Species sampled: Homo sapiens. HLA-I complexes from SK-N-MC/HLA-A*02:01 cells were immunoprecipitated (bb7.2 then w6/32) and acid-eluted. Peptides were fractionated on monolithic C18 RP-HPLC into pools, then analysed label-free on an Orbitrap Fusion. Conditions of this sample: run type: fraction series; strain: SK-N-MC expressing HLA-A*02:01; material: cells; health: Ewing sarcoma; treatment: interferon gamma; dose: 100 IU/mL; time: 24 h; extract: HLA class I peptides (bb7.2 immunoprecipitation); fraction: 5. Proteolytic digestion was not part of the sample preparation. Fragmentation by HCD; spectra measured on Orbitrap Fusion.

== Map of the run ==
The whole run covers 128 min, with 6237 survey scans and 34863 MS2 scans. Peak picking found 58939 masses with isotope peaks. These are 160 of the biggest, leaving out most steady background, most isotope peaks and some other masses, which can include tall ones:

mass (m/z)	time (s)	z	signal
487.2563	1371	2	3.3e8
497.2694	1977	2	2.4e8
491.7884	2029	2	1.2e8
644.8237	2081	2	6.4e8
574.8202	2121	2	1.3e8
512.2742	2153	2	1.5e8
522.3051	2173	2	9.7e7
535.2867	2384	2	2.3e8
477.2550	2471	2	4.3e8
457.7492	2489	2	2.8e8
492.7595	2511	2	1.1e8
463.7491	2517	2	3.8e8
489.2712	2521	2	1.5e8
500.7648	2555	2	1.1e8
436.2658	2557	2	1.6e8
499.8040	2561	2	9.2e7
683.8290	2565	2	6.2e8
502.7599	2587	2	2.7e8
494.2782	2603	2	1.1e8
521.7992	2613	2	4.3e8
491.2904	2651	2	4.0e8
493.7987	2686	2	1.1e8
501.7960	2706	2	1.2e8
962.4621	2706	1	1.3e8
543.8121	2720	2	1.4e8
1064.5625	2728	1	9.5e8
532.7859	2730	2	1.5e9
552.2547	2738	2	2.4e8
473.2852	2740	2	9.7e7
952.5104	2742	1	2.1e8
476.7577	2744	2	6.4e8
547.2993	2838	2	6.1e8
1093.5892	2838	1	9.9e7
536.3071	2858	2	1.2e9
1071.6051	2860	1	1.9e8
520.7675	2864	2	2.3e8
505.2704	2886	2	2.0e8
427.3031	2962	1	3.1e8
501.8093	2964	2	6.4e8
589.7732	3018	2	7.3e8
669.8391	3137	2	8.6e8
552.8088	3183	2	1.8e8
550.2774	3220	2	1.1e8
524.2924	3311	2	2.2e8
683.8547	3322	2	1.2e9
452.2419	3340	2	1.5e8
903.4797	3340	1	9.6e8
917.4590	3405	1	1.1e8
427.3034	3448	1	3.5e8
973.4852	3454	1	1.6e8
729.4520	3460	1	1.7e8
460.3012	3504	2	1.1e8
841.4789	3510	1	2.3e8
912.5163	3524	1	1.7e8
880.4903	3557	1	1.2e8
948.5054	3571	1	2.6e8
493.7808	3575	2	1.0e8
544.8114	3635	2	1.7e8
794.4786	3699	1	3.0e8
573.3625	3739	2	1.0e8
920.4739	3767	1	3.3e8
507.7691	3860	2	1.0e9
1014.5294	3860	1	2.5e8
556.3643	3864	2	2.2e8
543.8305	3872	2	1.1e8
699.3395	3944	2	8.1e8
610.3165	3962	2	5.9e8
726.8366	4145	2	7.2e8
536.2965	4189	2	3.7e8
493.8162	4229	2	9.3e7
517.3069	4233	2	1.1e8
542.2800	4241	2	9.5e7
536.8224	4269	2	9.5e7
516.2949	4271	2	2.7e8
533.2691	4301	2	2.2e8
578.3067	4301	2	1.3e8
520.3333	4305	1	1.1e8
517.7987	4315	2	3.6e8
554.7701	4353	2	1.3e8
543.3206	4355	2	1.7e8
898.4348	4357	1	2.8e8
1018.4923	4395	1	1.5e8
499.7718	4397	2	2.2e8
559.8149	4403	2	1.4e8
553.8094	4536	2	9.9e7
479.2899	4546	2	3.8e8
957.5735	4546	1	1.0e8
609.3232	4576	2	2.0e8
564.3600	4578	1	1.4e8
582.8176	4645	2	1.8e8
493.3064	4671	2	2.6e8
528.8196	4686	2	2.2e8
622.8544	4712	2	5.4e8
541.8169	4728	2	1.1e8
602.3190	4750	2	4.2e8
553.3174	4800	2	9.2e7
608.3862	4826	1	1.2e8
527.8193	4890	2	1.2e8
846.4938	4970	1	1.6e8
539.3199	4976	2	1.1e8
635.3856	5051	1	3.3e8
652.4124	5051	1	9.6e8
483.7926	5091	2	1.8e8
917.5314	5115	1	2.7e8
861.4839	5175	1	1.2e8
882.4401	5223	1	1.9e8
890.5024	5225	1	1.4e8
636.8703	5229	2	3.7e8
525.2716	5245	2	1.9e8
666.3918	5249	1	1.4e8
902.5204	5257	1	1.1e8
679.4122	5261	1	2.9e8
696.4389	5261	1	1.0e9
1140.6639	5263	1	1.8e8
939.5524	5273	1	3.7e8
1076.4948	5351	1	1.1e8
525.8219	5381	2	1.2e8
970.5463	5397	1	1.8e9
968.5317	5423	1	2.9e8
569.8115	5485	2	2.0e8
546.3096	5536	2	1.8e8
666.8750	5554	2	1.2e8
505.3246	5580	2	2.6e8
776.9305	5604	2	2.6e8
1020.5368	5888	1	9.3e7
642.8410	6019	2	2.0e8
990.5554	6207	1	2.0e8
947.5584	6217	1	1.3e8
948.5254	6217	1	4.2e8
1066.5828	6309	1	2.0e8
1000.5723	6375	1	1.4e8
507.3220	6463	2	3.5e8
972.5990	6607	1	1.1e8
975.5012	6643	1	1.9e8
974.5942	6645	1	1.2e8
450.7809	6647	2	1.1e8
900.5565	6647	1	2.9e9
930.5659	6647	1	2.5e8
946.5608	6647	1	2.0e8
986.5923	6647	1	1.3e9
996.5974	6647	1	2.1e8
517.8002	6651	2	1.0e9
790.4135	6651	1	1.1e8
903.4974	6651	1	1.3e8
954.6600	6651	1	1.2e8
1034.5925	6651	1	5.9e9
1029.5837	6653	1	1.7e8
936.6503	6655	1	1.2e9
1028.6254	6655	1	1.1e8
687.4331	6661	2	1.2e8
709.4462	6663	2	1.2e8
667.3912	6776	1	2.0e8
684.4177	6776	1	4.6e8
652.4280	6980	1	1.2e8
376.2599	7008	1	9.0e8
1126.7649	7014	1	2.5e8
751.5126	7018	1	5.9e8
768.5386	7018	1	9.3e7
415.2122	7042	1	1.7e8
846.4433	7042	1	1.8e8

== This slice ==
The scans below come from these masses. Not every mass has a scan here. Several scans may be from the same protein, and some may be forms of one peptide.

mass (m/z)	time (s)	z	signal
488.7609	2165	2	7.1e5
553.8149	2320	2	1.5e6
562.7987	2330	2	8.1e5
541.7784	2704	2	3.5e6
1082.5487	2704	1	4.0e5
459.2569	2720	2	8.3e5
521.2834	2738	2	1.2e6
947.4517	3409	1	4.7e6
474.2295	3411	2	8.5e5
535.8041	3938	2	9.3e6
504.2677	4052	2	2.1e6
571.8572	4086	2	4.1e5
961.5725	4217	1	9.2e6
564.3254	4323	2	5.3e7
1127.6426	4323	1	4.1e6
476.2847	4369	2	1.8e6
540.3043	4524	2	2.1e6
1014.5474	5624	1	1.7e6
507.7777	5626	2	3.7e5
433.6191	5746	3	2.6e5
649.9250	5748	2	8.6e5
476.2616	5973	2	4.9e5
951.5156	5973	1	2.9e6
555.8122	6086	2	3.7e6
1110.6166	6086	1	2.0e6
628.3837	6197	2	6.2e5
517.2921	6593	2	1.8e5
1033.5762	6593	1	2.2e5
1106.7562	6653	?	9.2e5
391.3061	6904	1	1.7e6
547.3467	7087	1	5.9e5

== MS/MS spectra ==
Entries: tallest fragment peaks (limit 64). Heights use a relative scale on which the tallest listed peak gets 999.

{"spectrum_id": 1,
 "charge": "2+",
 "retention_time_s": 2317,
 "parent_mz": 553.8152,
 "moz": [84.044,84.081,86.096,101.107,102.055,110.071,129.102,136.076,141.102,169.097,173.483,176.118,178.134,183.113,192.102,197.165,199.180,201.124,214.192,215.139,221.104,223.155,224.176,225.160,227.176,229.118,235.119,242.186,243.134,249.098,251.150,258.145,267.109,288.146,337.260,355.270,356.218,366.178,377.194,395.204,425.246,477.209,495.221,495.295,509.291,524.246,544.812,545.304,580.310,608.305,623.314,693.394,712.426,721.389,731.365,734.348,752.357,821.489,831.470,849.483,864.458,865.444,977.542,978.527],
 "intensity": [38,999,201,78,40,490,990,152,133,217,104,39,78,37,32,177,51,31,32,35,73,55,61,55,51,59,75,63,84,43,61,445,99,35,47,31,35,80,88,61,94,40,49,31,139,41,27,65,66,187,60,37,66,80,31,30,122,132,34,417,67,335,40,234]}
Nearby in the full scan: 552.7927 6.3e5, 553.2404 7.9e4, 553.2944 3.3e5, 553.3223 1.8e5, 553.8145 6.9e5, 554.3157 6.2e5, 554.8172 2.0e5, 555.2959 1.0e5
Fragment matches: 84.04 = imm(E-H2O); 84.08 = imm(K-NH3); 86.10 = imm(L/I); 101.11 = a1; 102.06 = imm(E); 110.07 = imm(H); 141.10 = internal-PA-CO; 169.10 = internal-PA; 199.18 = internal-LL-CO; 201.12 = internal-EV-CO; 214.19 = a2; 215.14 = internal-LE-CO; 224.18 = b2-H2O; 225.16 = b2-NH3; 227.18 = internal-LL; 229.12 = internal-EV; 235.12 = internal-HP; 242.19 = b2; 243.13 = internal-LE; 249.10 = internal-EH-H2O; 258.15 = y3; 267.11 = internal-EH; 337.26 = b3-H2O; 355.27 = b3; 356.22 = internal-LLE; 366.18 = internal-VEH; 377.19 = y4-H2O; 395.20 = y4; 425.25 = b7^2; 495.22 = internal-EVEH; 509.29 = b9^2; 524.25 = y5; 544.81 = precursor-H2O^2; 545.30 = precursor-NH3^2; 623.31 = y6; 712.43 = b6; 734.35 = y7-H2O; 752.36 = y7; 821.49 = a7; 831.47 = b7-H2O; 849.48 = b7; 865.44 = y8; 978.53 = y9
Ranked matches:
  KLLEVEHPAA	99%

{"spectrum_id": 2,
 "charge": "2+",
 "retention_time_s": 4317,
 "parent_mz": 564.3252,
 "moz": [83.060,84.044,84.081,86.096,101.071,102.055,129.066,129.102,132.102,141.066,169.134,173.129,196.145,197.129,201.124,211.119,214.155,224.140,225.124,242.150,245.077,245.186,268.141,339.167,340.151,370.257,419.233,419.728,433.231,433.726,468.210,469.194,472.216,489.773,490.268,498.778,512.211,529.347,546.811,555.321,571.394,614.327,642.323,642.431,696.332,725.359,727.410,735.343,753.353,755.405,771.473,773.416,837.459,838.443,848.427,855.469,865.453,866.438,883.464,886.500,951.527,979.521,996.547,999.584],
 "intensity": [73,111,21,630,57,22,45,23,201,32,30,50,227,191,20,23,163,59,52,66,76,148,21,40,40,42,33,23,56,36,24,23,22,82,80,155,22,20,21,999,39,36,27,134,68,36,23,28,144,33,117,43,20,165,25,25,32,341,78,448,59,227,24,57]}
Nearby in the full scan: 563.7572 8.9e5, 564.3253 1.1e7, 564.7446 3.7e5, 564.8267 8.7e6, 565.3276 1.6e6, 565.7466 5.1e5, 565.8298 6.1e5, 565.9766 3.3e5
Fragment matches: 84.04 = imm(E-H2O); 86.10 = imm(L/I); 101.07 = a1; 102.06 = imm(E); 132.10 = y1; 214.16 = a2; 224.14 = b2-H2O; 225.12 = b2-NH3; 242.15 = b2; 245.08 = internal-DE; 245.19 = y2; 339.17 = b3-H2O; 340.15 = b3-NH3; 433.23 = b8-H2O^2; 433.73 = b8-NH3^2; 468.21 = b4-H2O; 469.19 = b4-NH3; 472.22 = internal-DEAR; 489.77 = b9-H2O^2; 490.27 = b9-NH3^2; 498.78 = b9^2; 555.32 = precursor-H2O^2; 571.39 = y5; 642.43 = y6; 696.33 = b6-NH3; 753.35 = b7-NH3; 771.47 = y7; 855.47 = a8; 865.45 = b8-H2O; 866.44 = b8-NH3; 883.46 = b8; 886.50 = y8; 979.52 = b9-NH3; 996.55 = b9; 999.58 = y9
Ranked matches:
  QLDEARGLLL	99%

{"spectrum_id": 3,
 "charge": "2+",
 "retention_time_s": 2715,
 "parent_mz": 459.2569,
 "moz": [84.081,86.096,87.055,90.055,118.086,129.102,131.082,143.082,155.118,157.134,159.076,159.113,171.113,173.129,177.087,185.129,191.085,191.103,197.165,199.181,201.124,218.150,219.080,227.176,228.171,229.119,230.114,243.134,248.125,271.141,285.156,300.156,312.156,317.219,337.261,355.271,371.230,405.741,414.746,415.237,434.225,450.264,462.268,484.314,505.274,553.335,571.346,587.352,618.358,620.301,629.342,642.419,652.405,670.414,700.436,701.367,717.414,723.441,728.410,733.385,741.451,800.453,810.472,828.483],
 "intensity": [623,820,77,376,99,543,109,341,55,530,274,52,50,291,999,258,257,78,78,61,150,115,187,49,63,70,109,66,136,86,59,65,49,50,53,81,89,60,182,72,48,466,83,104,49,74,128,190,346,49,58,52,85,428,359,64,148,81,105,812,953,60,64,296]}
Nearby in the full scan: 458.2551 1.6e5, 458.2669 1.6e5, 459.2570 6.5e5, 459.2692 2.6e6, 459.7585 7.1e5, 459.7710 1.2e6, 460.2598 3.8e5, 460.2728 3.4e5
Fragment matches: 86.10 = imm(L/I); 157.13 = a2; 185.13 = b2; 201.12 = y2-H2O; 300.16 = b3; 462.27 = y4; 618.36 = y6; 733.39 = y7
Ranked matches:
  ALDGVRSSL	85%
Likely also present: KLLESVASA [z=2] - 90.06 = y1; 177.09 = y2; 248.13 = y3; 355.27 = b3; 434.23 = y5; 484.31 = b4; 571.35 = b5; 670.41 = b6; 741.45 = b7; 828.48 = b8

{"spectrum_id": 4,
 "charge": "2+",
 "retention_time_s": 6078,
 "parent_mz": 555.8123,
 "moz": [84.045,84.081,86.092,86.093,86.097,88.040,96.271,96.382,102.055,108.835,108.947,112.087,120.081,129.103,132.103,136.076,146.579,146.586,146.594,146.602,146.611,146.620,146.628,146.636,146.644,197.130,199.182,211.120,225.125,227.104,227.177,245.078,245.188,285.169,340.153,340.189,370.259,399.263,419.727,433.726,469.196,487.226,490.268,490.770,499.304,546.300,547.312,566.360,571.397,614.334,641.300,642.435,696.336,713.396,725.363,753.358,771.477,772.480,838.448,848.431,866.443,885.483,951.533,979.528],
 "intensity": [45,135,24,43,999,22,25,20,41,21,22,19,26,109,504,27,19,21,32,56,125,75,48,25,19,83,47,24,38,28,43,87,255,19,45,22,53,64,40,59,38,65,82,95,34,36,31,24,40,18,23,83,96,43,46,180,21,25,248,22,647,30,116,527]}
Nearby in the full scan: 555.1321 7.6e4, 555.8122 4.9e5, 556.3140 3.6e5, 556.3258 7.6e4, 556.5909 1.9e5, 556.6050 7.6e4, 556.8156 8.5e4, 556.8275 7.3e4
Against scan 2, the neutral mass is about 17.03 Da lighter. Shared peaks include that scan's y1, y2, y5, y6 and y7. Shifted by that mass, divided by the ion's charge: scan 2's b2 to 225.13, b8 to 866.44, b9 to 979.53, b9^2 to 490.27.
Fragment matches: 84.05 = a1; 86.10 = imm(L/I); 88.04 = imm(D); 102.06 = imm(E); 112.09 = imm(R-NH3); 132.10 = y1; 197.13 = a2; 225.13 = b2; 227.18 = y2-H2O; 245.08 = internal-DE; 245.19 = y2; 285.17 = internal-ARG; 340.15 = b3; 433.73 = b8^2; 469.20 = b4; 490.27 = b9^2; 490.77 = b9^2 iso1; 571.40 = y5; 642.44 = y6; 696.34 = b6; 725.36 = a7; 753.36 = b7; 771.48 = y7; 838.45 = a8; 848.43 = b8-H2O; 866.44 = b8; 951.53 = a9; 979.53 = b9
Ranked matches:
  [Gln->pyro-Glu]-QLDEARGLLL	99%

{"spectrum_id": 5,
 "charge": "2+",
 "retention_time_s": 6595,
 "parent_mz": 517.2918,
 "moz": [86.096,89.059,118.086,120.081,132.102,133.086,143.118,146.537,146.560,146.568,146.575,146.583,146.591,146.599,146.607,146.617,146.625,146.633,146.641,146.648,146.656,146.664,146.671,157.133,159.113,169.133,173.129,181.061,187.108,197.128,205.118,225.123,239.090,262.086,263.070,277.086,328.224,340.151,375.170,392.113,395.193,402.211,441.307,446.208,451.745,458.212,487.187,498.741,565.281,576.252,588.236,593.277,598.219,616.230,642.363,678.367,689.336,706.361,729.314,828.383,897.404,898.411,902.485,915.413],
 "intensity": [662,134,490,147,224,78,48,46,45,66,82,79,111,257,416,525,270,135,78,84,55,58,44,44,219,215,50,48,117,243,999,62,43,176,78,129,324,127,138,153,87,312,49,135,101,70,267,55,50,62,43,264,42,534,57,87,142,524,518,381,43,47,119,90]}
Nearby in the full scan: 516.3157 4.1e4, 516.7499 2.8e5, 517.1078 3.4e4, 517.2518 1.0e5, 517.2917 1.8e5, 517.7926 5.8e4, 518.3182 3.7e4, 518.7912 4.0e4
Fragment matches: 86.10 = imm(L/I); 120.08 = imm(F); 132.10 = y1; 262.09 = b2; 328.22 = y3; 375.17 = b3; 441.31 = y4; 446.21 = b4; 565.28 = a5; 576.25 = b5-NH3; 593.28 = b5; 642.36 = b6-CH4SO; 678.37 = a6; 689.34 = b6-NH3; 706.36 = b6; 902.49 = b8
Ranked matches:
  NM[Oxidation]LAFIPVL	99%

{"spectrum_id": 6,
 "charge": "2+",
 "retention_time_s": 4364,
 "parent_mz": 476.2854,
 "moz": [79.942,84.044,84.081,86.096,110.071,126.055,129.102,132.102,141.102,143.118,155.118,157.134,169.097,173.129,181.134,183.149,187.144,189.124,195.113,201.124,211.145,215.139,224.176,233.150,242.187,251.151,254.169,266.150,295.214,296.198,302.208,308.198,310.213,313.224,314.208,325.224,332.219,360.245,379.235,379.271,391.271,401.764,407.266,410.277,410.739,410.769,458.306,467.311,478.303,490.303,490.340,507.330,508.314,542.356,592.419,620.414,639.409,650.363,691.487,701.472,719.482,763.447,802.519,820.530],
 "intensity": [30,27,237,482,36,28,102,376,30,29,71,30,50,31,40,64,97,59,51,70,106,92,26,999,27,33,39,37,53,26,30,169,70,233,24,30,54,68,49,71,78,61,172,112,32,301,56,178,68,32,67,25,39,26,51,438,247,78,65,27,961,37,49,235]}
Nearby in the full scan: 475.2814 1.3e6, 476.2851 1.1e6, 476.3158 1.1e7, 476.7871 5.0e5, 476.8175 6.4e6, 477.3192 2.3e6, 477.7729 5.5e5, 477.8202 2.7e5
Fragment matches: 84.04 = imm(Q-NH3); 86.10 = imm(L/I); 110.07 = imm(H); 132.10 = y1; 187.14 = a2; 189.12 = y2; 215.14 = b2; 302.21 = y3; 310.21 = b3-H2O; 410.74 = b8^2; 650.36 = b6; 763.45 = b7
Ranked matches:
  TILGHQIGL	60%
Likely also present: KLAPPLVTL [z=2] - 233.15 = y2; 242.19 = b2; 313.22 = b3; 332.22 = y3; 410.28 = b4; 507.33 = b5; 542.36 = y5; 620.41 = b6; 639.41 = y6; 719.48 = b7; 820.53 = b8

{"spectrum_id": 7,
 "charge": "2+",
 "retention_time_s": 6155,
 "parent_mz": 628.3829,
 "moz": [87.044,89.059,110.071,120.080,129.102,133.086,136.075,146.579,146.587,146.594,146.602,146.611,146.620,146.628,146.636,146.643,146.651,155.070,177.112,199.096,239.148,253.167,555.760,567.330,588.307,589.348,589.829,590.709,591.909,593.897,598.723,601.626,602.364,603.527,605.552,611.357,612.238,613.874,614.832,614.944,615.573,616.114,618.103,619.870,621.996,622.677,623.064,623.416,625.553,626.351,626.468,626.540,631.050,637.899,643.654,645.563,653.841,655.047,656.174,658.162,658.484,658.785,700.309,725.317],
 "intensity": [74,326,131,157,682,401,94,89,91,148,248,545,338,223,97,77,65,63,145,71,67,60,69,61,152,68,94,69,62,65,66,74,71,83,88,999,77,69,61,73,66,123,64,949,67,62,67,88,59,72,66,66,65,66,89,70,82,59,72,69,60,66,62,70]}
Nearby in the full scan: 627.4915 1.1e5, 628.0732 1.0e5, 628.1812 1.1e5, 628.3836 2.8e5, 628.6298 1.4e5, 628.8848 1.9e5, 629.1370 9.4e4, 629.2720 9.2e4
Fragment matches: none made
Ranked matches: unidentified

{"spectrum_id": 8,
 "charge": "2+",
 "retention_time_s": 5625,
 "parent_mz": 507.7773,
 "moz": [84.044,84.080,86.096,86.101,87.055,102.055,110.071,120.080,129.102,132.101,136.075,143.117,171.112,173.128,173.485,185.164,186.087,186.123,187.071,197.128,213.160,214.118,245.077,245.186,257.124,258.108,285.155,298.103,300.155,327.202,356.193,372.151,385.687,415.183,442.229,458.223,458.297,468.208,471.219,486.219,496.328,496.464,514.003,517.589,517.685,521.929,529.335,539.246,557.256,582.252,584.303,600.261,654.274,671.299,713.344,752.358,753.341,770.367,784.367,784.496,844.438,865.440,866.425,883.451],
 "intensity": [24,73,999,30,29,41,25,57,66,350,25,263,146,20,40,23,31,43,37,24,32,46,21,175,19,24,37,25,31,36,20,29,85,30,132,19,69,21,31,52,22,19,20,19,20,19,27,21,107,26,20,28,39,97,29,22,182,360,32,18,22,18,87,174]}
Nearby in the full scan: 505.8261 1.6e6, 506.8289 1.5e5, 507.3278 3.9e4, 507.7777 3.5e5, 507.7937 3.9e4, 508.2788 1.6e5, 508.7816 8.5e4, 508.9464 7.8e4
Fragment matches: 84.04 = imm(E-H2O); 86.10 = imm(L/I); 87.06 = imm(N); 102.06 = imm(E); 132.10 = y1; 143.12 = a2; 171.11 = b2; 185.16 = internal-VL-CO; 186.09 = internal-AN; 186.12 = internal-NV-CO; 187.07 = internal-DA; 213.16 = internal-VL; 214.12 = internal-NV; 245.08 = internal-ED; 245.19 = y2; 257.12 = internal-AAN; 258.11 = internal-DAA; 285.16 = internal-ANV; 300.16 = b3; 327.20 = internal-NVL; 356.19 = internal-AANV; 372.15 = internal-DAAN; 415.18 = b4; 458.22 = a5; 458.30 = y4; 468.21 = b5-H2O; 486.22 = b5; 529.34 = y5; 539.25 = b6-H2O; 557.26 = b6; 654.27 = b7-NH3; 671.30 = b7; 752.36 = b8-H2O; 753.34 = b8-NH3; 770.37 = b8; 844.44 = y8; 865.44 = b9-H2O; 866.43 = b9-NH3; 883.45 = b9
Ranked matches:
  GLEDAANVLL	99%

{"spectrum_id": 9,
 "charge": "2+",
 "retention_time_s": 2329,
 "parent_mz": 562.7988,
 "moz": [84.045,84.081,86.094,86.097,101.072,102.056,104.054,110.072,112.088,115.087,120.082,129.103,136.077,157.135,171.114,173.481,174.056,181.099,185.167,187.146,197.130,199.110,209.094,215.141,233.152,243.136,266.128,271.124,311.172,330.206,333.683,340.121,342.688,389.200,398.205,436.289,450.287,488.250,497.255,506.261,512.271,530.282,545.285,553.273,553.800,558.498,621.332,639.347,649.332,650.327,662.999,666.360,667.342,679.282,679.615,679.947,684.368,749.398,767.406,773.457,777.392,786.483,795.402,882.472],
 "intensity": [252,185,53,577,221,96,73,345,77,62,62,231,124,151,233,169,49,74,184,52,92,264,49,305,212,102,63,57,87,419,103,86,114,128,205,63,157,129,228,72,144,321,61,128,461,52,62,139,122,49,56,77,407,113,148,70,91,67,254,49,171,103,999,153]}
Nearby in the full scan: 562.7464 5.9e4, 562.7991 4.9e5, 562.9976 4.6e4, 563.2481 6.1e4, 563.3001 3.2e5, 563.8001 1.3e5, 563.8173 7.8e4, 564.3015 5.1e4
Fragment matches: 84.05 = imm(E-H2O); 86.10 = imm(L/I); 101.07 = imm(Q); 102.06 = a1; 104.05 = imm(M); 110.07 = imm(H); 112.09 = imm(R-NH3); 171.11 = internal-PT-CO; 181.10 = internal-PT-H2O; 199.11 = internal-PT; 215.14 = a2; 233.15 = y2; 243.14 = b2; 266.13 = internal-HQ; 330.21 = y3; 389.20 = b6-H2O^2; 398.21 = b6^2; 488.25 = b8-H2O^2; 497.26 = b8^2; 512.27 = b4-H2O; 530.28 = b4; 553.27 = internal-MRHQ; 553.80 = precursor-H2O^2; 639.35 = a5; 649.33 = b5-H2O; 667.34 = b5; 767.41 = a6; 777.39 = b6-H2O; 795.40 = b6; 882.47 = y7
Ranked matches:
  ELMRHQPTL	99%

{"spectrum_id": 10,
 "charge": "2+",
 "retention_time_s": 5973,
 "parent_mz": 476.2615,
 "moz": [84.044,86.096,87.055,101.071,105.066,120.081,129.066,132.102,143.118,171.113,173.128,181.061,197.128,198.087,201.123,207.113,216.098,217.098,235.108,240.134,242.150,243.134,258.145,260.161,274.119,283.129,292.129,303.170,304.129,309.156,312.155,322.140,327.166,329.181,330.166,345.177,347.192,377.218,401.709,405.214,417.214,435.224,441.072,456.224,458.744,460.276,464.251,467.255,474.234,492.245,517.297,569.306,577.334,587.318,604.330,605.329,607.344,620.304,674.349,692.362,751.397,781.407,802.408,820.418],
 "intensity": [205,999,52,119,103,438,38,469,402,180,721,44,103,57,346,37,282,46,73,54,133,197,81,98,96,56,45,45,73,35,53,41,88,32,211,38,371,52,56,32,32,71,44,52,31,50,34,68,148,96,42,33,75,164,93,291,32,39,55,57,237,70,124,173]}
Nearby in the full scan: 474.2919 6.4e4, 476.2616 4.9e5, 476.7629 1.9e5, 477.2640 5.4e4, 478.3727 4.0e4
Fragment matches: 84.04 = imm(Q-NH3); 86.10 = imm(L/I); 101.07 = imm(Q); 120.08 = imm(F); 132.10 = y1; 143.12 = internal-GL-CO; 171.11 = internal-GL; 173.13 = a2; 198.09 = internal-SQ-H2O; 201.12 = b2; 207.11 = internal-FS-CO; 216.10 = internal-SQ; 217.10 = internal-FS-H2O; 235.11 = internal-FS; 240.13 = internal-SGL-H2O; 242.15 = y2-H2O; 243.13 = y2-NH3; 258.15 = internal-SGL; 260.16 = y2; 274.12 = internal-FSG-H2O; 292.13 = internal-FSG; 329.18 = y3-H2O; 330.17 = y3-NH3; 345.18 = internal-SGLS; 347.19 = y3; 405.21 = internal-LFSG; 417.21 = b4-H2O; 435.22 = b4; 460.28 = y4; 464.25 = a5; 467.26 = precursor-H2O^2; 474.23 = b5-H2O; 492.25 = b5; 517.30 = y5; 577.33 = a6; 587.32 = b6-H2O; 604.33 = y6; 605.33 = b6; 674.35 = b7-H2O; 692.36 = b7; 751.40 = y7; 802.41 = b8-H2O; 820.42 = b8
Ranked matches:
  SLFSGLSQL	99%

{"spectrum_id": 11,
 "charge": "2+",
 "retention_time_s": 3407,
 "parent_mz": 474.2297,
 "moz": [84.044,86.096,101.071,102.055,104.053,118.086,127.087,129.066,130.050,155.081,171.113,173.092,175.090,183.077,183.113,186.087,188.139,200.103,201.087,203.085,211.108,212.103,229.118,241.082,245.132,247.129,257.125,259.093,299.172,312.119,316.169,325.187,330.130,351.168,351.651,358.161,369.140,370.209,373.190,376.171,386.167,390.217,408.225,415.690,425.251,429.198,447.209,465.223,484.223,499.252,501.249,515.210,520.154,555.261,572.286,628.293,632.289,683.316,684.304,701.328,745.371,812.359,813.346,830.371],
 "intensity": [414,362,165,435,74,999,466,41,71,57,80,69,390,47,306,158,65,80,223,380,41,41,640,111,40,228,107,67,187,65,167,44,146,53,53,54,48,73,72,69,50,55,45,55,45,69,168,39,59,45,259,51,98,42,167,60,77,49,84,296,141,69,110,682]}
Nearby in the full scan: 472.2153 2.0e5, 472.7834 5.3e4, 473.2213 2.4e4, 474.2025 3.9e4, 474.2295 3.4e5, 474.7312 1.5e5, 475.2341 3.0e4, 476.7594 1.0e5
Fragment matches: 84.04 = imm(E-H2O); 86.10 = imm(L/I); 101.07 = imm(Q); 102.06 = imm(E); 104.05 = imm(M); 118.09 = y1; 171.11 = internal-LG; 173.09 = internal-AE-CO; 175.09 = a2; 183.08 = internal-AE-H2O; 186.09 = internal-GQ; 200.10 = internal-QA; 201.09 = internal-AE; 203.09 = b2; 229.12 = y2-H2O; 241.08 = internal-EE-H2O; 245.13 = internal-ML; 247.13 = y2; 257.13 = internal-GQA; 259.09 = internal-EE; 299.17 = internal-LGQ; 312.12 = internal-AEE-H2O; 316.17 = b3; 330.13 = internal-AEE; 358.16 = y3-H2O; 370.21 = internal-LGQA; 373.19 = b4; 376.17 = y3; 386.17 = internal-GQAE; 429.20 = y4-H2O; 447.21 = y4; 465.22 = precursor-H2O^2; 484.22 = b5-NH3; 501.25 = b5; 555.26 = b6-NH3; 572.29 = b6; 632.29 = y6; 683.32 = b7-H2O; 684.30 = b7-NH3; 701.33 = b7; 745.37 = y7; 812.36 = b8-H2O; 813.35 = b8-NH3; 830.37 = b8
Ranked matches:
  AMLGQAEEV	99%

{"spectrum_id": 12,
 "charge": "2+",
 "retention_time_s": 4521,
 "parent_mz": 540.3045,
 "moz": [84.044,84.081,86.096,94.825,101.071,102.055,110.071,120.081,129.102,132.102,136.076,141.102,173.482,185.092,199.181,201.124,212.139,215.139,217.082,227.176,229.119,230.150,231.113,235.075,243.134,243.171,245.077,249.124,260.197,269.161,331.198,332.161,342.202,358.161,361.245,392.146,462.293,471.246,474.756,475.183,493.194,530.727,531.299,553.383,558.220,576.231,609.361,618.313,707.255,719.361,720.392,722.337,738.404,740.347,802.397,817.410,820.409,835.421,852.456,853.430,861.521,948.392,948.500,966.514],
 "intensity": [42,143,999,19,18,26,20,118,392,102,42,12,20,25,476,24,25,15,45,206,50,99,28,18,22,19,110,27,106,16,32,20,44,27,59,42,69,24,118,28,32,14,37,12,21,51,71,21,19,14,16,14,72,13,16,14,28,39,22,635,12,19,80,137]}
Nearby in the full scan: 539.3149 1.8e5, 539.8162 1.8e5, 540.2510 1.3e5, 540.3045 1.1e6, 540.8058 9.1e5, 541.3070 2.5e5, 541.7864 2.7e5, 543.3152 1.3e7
Fragment matches: 84.04 = imm(E-H2O); 84.08 = imm(K-NH3); 86.10 = imm(L/I); 102.06 = imm(E); 120.08 = imm(F); 132.10 = y1; 199.18 = a2; 201.12 = internal-LD-CO; 212.14 = internal-TK-H2O; 217.08 = internal-DE-CO; 227.18 = b2; 229.12 = internal-LD; 230.15 = internal-TK; 231.11 = internal-FT-H2O; 243.17 = y2-NH3; 245.08 = internal-DE; 249.12 = internal-FT; 260.20 = y2; 331.20 = internal-TTK; 342.20 = b3; 358.16 = internal-LDE; 361.25 = y3; 392.15 = internal-DEF; 462.29 = y4; 471.25 = b4; 474.76 = b8^2; 493.19 = internal-DEFT; 531.30 = precursor-H2O^2; 609.36 = y5; 618.31 = b5; 719.36 = b6; 720.39 = y6-H2O; 738.40 = y6; 802.40 = b7-H2O; 820.41 = b7; 835.42 = y7-H2O; 853.43 = y7; 948.50 = b8; 966.51 = y8
Ranked matches:
  LLDEFTTKL	99%

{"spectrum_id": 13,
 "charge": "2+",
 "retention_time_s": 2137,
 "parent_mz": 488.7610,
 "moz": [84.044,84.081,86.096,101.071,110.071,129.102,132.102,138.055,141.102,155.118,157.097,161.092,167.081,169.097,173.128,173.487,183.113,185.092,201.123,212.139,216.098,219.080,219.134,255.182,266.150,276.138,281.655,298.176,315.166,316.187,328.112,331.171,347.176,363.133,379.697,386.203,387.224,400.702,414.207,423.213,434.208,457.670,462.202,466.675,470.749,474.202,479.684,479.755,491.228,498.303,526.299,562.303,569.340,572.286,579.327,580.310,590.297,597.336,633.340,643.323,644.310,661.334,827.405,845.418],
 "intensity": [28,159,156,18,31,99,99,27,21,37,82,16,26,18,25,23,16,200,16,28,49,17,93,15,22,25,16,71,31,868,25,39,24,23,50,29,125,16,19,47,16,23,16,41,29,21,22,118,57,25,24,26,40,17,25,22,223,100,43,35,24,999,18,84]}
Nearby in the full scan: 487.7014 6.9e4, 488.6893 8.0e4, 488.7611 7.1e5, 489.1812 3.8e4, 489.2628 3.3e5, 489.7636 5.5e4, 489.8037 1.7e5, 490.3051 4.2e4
Fragment matches: 84.04 = imm(Q-NH3); 84.08 = imm(K-NH3); 86.10 = imm(L/I); 101.07 = imm(Q); 132.10 = y1; 141.10 = internal-AP-CO; 157.10 = internal-PS-CO; 167.08 = internal-PS-H2O; 169.10 = internal-AP; 185.09 = internal-PS; 201.12 = y2-H2O; 212.14 = b2-CH4SO; 216.10 = internal-SQ; 219.13 = y2; 276.14 = b2; 298.18 = y3-H2O; 315.17 = internal-SQV; 316.19 = y3; 331.17 = b6^2; 363.13 = internal-M[Oxidation]SQ; 379.70 = b7^2; 386.20 = internal-SQVA; 387.22 = y4; 414.21 = b8-H2O^2; 423.21 = b8^2; 462.20 = internal-M[Oxidation]SQV; 474.20 = b4-NH3; 479.76 = precursor-H2O^2; 491.23 = b4; 526.30 = b5-CH4SO; 562.30 = a5; 572.29 = b5-H2O; 590.30 = b5; 597.34 = b6-CH4SO; 633.34 = a6; 643.32 = b6-H2O; 644.31 = b6-NH3; 661.33 = b6; 827.41 = b8-H2O; 845.42 = b8
Ranked matches:
  KM[Oxidation]SQVAPSL	99%

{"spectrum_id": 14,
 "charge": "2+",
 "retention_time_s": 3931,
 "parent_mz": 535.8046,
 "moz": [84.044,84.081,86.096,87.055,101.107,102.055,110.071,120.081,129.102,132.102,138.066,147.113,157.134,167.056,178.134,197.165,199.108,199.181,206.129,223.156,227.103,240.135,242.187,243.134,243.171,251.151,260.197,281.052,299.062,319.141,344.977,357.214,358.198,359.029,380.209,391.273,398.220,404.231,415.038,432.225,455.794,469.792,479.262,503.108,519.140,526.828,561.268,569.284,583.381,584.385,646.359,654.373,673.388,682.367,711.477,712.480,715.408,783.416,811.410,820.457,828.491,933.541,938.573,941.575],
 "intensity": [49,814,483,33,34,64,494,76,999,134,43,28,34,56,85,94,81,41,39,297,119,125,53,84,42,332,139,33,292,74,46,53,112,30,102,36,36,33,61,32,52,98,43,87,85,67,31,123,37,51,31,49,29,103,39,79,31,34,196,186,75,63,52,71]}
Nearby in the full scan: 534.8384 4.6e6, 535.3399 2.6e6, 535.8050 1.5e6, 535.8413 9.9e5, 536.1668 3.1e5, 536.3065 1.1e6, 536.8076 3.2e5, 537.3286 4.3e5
Fragment matches: 84.04 = imm(E-H2O); 84.08 = imm(K-NH3); 86.10 = imm(L/I); 87.06 = imm(N); 101.11 = imm(K); 102.06 = imm(E); 110.07 = imm(H); 120.08 = imm(F); 132.10 = y1; 223.16 = a2; 242.19 = y2-H2O; 243.17 = y2-NH3; 251.15 = b2; 260.20 = y2; 319.14 = internal-FGN; 380.21 = b3-H2O; 398.22 = b3; 432.23 = internal-LFGN; 569.28 = b5; 654.37 = a6; 673.39 = y6; 682.37 = b6; 783.42 = a7; 811.41 = b7; 820.46 = y7; 933.54 = y8
Ranked matches:
  HLFGNLEKL	99%

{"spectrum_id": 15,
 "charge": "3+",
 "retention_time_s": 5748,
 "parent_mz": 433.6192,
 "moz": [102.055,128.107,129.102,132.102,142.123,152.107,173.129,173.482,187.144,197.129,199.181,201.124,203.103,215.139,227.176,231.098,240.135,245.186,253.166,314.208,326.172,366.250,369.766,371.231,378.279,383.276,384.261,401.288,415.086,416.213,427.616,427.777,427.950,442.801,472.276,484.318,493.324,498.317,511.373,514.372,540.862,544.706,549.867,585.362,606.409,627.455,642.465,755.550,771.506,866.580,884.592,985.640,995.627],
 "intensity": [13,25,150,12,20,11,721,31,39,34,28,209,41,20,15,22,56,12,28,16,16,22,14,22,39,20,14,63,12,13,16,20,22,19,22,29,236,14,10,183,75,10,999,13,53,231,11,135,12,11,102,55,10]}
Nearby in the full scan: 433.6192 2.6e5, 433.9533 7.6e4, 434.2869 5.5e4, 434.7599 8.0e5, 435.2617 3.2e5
Fragment matches: 102.06 = imm(E); 132.10 = y1; 173.13 = a2; 187.14 = internal-LT-CO; 197.13 = internal-LT-H2O; 201.12 = b2; 203.10 = internal-TE-CO; 215.14 = internal-LT; 227.18 = y2-H2O; 231.10 = internal-TE; 245.19 = y2; 314.21 = b3; 369.77 = y6-NH3^2; 371.23 = internal-EKL; 378.28 = y6^2; 383.28 = y3-H2O; 384.26 = y3-NH3; 401.29 = y3; 427.62 = precursor-H2O^3; 427.95 = precursor-H2O^3 iso1; 442.80 = y7^2; 472.28 = internal-LTEK; 484.32 = y8-H2O^2; 493.32 = y8^2; 511.37 = internal-KLLR; 514.37 = y4; 540.86 = y9-H2O^2; 549.87 = y9^2; 606.41 = y10^2; 627.46 = y5; 755.55 = y6; 866.58 = y7-H2O; 884.59 = y7; 985.64 = y8
Ranked matches:
  SLLTEKLLRLL	99%

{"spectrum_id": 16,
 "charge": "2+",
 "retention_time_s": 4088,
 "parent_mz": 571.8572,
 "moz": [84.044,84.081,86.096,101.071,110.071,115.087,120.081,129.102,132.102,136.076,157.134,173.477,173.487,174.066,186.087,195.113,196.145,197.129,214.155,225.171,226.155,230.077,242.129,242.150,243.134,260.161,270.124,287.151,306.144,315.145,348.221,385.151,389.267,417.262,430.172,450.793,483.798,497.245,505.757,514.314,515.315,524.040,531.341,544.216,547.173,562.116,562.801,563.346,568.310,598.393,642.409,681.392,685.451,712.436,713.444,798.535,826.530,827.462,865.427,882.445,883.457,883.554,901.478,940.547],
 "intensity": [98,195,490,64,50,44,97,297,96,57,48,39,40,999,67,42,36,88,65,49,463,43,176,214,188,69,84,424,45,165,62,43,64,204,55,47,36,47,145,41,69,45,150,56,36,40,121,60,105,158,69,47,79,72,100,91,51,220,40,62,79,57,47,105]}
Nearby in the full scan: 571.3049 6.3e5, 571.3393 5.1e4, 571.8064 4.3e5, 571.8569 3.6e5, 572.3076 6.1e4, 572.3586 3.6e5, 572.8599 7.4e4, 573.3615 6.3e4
Fragment matches: 84.04 = imm(Q-NH3); 84.08 = imm(K-NH3); 86.10 = imm(L/I); 101.07 = imm(Q); 120.08 = imm(F); 132.10 = y1; 242.15 = y2-H2O; 243.13 = y2-NH3; 260.16 = y2; 348.22 = b6-H2O^2; 389.27 = a3; 417.26 = b3; 514.31 = b4; 563.35 = precursor-NH3^2; 642.41 = b5; 685.45 = a6; 713.44 = b6; 798.54 = a7; 826.53 = b7; 883.55 = b8
Ranked matches:
  RLFPKALGQL	99%

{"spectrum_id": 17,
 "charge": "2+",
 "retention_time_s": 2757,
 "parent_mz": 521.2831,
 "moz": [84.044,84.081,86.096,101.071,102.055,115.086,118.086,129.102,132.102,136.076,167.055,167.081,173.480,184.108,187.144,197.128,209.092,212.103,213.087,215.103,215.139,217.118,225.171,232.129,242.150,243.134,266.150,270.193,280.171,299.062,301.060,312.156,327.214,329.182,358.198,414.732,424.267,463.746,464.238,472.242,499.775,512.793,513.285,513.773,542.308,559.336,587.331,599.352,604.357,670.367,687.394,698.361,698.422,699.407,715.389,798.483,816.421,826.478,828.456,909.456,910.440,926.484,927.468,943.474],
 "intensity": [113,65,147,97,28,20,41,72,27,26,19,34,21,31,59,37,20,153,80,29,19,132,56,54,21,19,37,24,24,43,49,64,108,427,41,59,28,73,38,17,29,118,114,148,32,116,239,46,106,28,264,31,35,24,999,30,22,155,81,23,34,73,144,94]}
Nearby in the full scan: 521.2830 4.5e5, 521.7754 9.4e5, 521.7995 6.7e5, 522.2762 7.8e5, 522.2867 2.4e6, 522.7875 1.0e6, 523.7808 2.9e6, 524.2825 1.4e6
Fragment matches: none made
Ranked matches: unassigned

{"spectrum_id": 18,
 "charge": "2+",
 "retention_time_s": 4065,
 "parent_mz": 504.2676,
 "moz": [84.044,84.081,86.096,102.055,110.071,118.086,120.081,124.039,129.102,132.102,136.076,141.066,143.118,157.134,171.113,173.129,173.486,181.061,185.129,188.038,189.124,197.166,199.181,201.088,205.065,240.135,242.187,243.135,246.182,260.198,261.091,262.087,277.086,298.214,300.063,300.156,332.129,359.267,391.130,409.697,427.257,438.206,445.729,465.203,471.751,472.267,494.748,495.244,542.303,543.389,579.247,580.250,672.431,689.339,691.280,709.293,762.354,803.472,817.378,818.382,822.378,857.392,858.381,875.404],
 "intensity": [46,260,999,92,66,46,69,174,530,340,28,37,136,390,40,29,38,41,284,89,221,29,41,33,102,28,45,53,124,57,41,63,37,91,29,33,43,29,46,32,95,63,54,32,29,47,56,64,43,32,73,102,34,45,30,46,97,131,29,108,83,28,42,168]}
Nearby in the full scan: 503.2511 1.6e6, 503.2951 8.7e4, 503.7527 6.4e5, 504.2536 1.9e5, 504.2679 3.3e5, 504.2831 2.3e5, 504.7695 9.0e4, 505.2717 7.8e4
Fragment matches: 84.04 = imm(E-H2O); 84.08 = imm(K-NH3); 86.10 = imm(L/I); 102.06 = imm(E); 118.09 = y1; 141.07 = b2-CH4SO; 205.07 = b2; 246.18 = y2; 332.13 = internal-MEA; 359.27 = y3; 445.73 = b8^2; 472.27 = precursor-CH4SO^2; 543.39 = y5; 672.43 = y6; 762.35 = b7; 803.47 = y7
Ranked matches:
  GM[Oxidation]MEALLKV	99%
Likely also present: ALLENM[Oxidation]EGL [z=2] - 132.10 = y1; 185.13 = b2; 189.12 = y2; 298.21 = b3; 427.26 = b4; 465.20 = y4; 579.25 = y5; 817.38 = b7

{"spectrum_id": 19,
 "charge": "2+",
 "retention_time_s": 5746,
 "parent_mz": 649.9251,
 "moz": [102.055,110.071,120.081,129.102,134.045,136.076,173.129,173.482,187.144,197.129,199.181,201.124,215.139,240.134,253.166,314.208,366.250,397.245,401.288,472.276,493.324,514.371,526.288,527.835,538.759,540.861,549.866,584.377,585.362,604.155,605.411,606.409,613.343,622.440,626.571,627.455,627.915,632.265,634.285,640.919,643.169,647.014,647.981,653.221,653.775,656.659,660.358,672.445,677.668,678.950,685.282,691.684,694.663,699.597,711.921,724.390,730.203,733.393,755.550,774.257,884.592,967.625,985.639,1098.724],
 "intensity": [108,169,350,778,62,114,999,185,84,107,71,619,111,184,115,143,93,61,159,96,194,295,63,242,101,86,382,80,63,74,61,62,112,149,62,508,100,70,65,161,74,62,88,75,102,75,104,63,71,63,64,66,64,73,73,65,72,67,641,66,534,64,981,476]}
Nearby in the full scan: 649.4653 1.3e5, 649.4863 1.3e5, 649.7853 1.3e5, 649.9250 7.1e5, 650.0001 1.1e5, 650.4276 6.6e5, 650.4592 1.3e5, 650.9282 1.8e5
The same neutral mass as scan 15, at another charge and at about the same time. Shared peaks include scan 15's y4, y5, y6, y7, y8, y8^2, y9^2 and y10^2.
Fragment matches: 102.06 = imm(E); 173.13 = a2; 187.14 = internal-LT-CO; 197.13 = internal-LT-H2O; 201.12 = b2; 215.14 = internal-LT; 314.21 = b3; 397.25 = b4-H2O; 401.29 = y3; 472.28 = internal-LTEK; 493.32 = y8^2; 514.37 = y4; 526.29 = b5-H2O; 527.84 = b9^2; 540.86 = y9-H2O^2; 549.87 = y9^2; 584.38 = b10^2; 606.41 = y10^2; 627.46 = y5; 640.92 = precursor-H2O^2; 755.55 = y6; 884.59 = y7; 967.63 = y8-H2O; 985.64 = y8; 1098.72 = y9
Ranked matches:
  SLLTEKLLRLL	99%

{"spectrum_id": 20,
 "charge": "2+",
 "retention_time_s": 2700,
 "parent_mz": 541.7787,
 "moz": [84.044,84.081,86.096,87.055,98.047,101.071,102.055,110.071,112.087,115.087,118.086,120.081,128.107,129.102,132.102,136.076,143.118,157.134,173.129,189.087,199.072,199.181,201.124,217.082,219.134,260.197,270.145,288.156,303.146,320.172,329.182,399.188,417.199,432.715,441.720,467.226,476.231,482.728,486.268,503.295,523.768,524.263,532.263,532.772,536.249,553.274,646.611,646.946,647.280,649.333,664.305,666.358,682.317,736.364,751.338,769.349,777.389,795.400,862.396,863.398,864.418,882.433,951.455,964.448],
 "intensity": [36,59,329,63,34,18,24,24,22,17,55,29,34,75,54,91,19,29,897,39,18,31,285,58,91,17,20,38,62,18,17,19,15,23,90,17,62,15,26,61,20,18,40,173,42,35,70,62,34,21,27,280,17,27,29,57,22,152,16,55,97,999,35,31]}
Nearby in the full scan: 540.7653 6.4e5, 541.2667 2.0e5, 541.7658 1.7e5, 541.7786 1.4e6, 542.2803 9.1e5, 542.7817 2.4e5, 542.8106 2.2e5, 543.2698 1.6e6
Fragment matches: 84.04 = imm(E-H2O); 86.10 = imm(L/I); 101.07 = imm(Q); 102.06 = imm(E); 112.09 = imm(R-NH3); 132.10 = y1; 136.08 = imm(Y); 173.13 = a2; 189.09 = internal-SE-CO; 199.07 = internal-SE-H2O; 201.12 = b2; 217.08 = internal-SE; 219.13 = y2; 270.15 = b3-H2O; 288.16 = b3; 320.17 = internal-YR; 329.18 = y3-H2O; 399.19 = b4-H2O; 417.20 = b4; 432.72 = b7^2; 441.72 = y7^2; 467.23 = b8-H2O^2; 476.23 = b8^2; 486.27 = y4-NH3; 503.30 = y4; 532.77 = precursor-H2O^2; 536.25 = internal-SEYR; 649.33 = y5-NH3; 666.36 = y5; 736.36 = b6; 777.39 = y6-H2O; 795.40 = y6; 864.42 = b7; 882.43 = y7; 951.46 = b8
Ranked matches:
  SLSEYRQSL	99%

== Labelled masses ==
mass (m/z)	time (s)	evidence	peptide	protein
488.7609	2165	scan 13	KM[Oxidation]SQVAPSL	NOP56
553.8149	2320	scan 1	KLLEVEHPAA	TCP1
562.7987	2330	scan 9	ELMRHQPTL	HUWE1
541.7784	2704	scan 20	SLSEYRQSL	NOP56
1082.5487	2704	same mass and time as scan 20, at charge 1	SLSEYRQSL	NOP56
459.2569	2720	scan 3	ALDGVRSSL	LRRC42
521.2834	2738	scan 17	unknown	-
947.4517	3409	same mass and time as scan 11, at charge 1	AMLGQAEEV	TCP1
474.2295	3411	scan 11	AMLGQAEEV	TCP1
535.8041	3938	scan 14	HLFGNLEKL	PLEKHG4
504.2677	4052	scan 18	GM[Oxidation]MEALLKV	HUWE1
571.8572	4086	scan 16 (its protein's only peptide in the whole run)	RLFPKALGQL	PIGT (rests on one peptide)
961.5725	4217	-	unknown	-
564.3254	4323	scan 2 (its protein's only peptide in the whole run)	QLDEARGLLL	RNF40 (rests on one peptide)
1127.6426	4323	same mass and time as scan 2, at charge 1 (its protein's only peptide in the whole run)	QLDEARGLLL	RNF40 (rests on one peptide)
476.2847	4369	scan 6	TILGHQIGL (uncertain)	-
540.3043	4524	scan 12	LLDEFTTKL	STXBP3
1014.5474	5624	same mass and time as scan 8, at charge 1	GLEDAANVLL	HUWE1
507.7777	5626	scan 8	GLEDAANVLL	HUWE1
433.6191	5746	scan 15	SLLTEKLLRLL	HUWE1
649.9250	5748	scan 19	SLLTEKLLRLL	HUWE1
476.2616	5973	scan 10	SLFSGLSQL	PLEKHG4
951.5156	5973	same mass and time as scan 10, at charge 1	SLFSGLSQL	PLEKHG4
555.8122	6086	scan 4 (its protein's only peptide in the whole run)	[Gln->pyro-Glu]-QLDEARGLLL	RNF40 (rests on one peptide)
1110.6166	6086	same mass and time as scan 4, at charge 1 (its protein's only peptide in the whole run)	[Gln->pyro-Glu]-QLDEARGLLL	RNF40 (rests on one peptide)
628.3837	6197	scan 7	unknown	-
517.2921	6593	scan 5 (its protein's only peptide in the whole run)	NM[Oxidation]LAFIPVL	MT-ND2 (rests on one peptide)
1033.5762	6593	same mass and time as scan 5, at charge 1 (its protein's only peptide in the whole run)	NM[Oxidation]LAFIPVL	MT-ND2 (rests on one peptide)
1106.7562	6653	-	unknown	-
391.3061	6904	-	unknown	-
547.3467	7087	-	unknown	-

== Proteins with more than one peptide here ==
- Scans 1 and 11: 2 peptides of T-complex protein 1 subunit alpha (TCP1, P17987). These scans cover residues 63-72 and 343-351 of its 556 residues.
- Scans 8, 9, 15, 18 and 19: 4 peptides of E3 ubiquitin-protein ligase HUWE1 (HUWE1, Q7Z6Z7). These scans cover residues 407-415, 665-673, 3447-3457 and 3597-3606 of its 4374 residues.
- Scans 10 and 14: 2 peptides of Puratrophin-1 (PLEKHG4, Q58EX7). These scans cover residues 262-270 and 777-785 of its 1191 residues.
- Scans 13 and 20: 2 peptides of Nucleolar protein 56 (NOP56, O00567). These scans cover residues 273-281 and 288-296 of its 594 residues.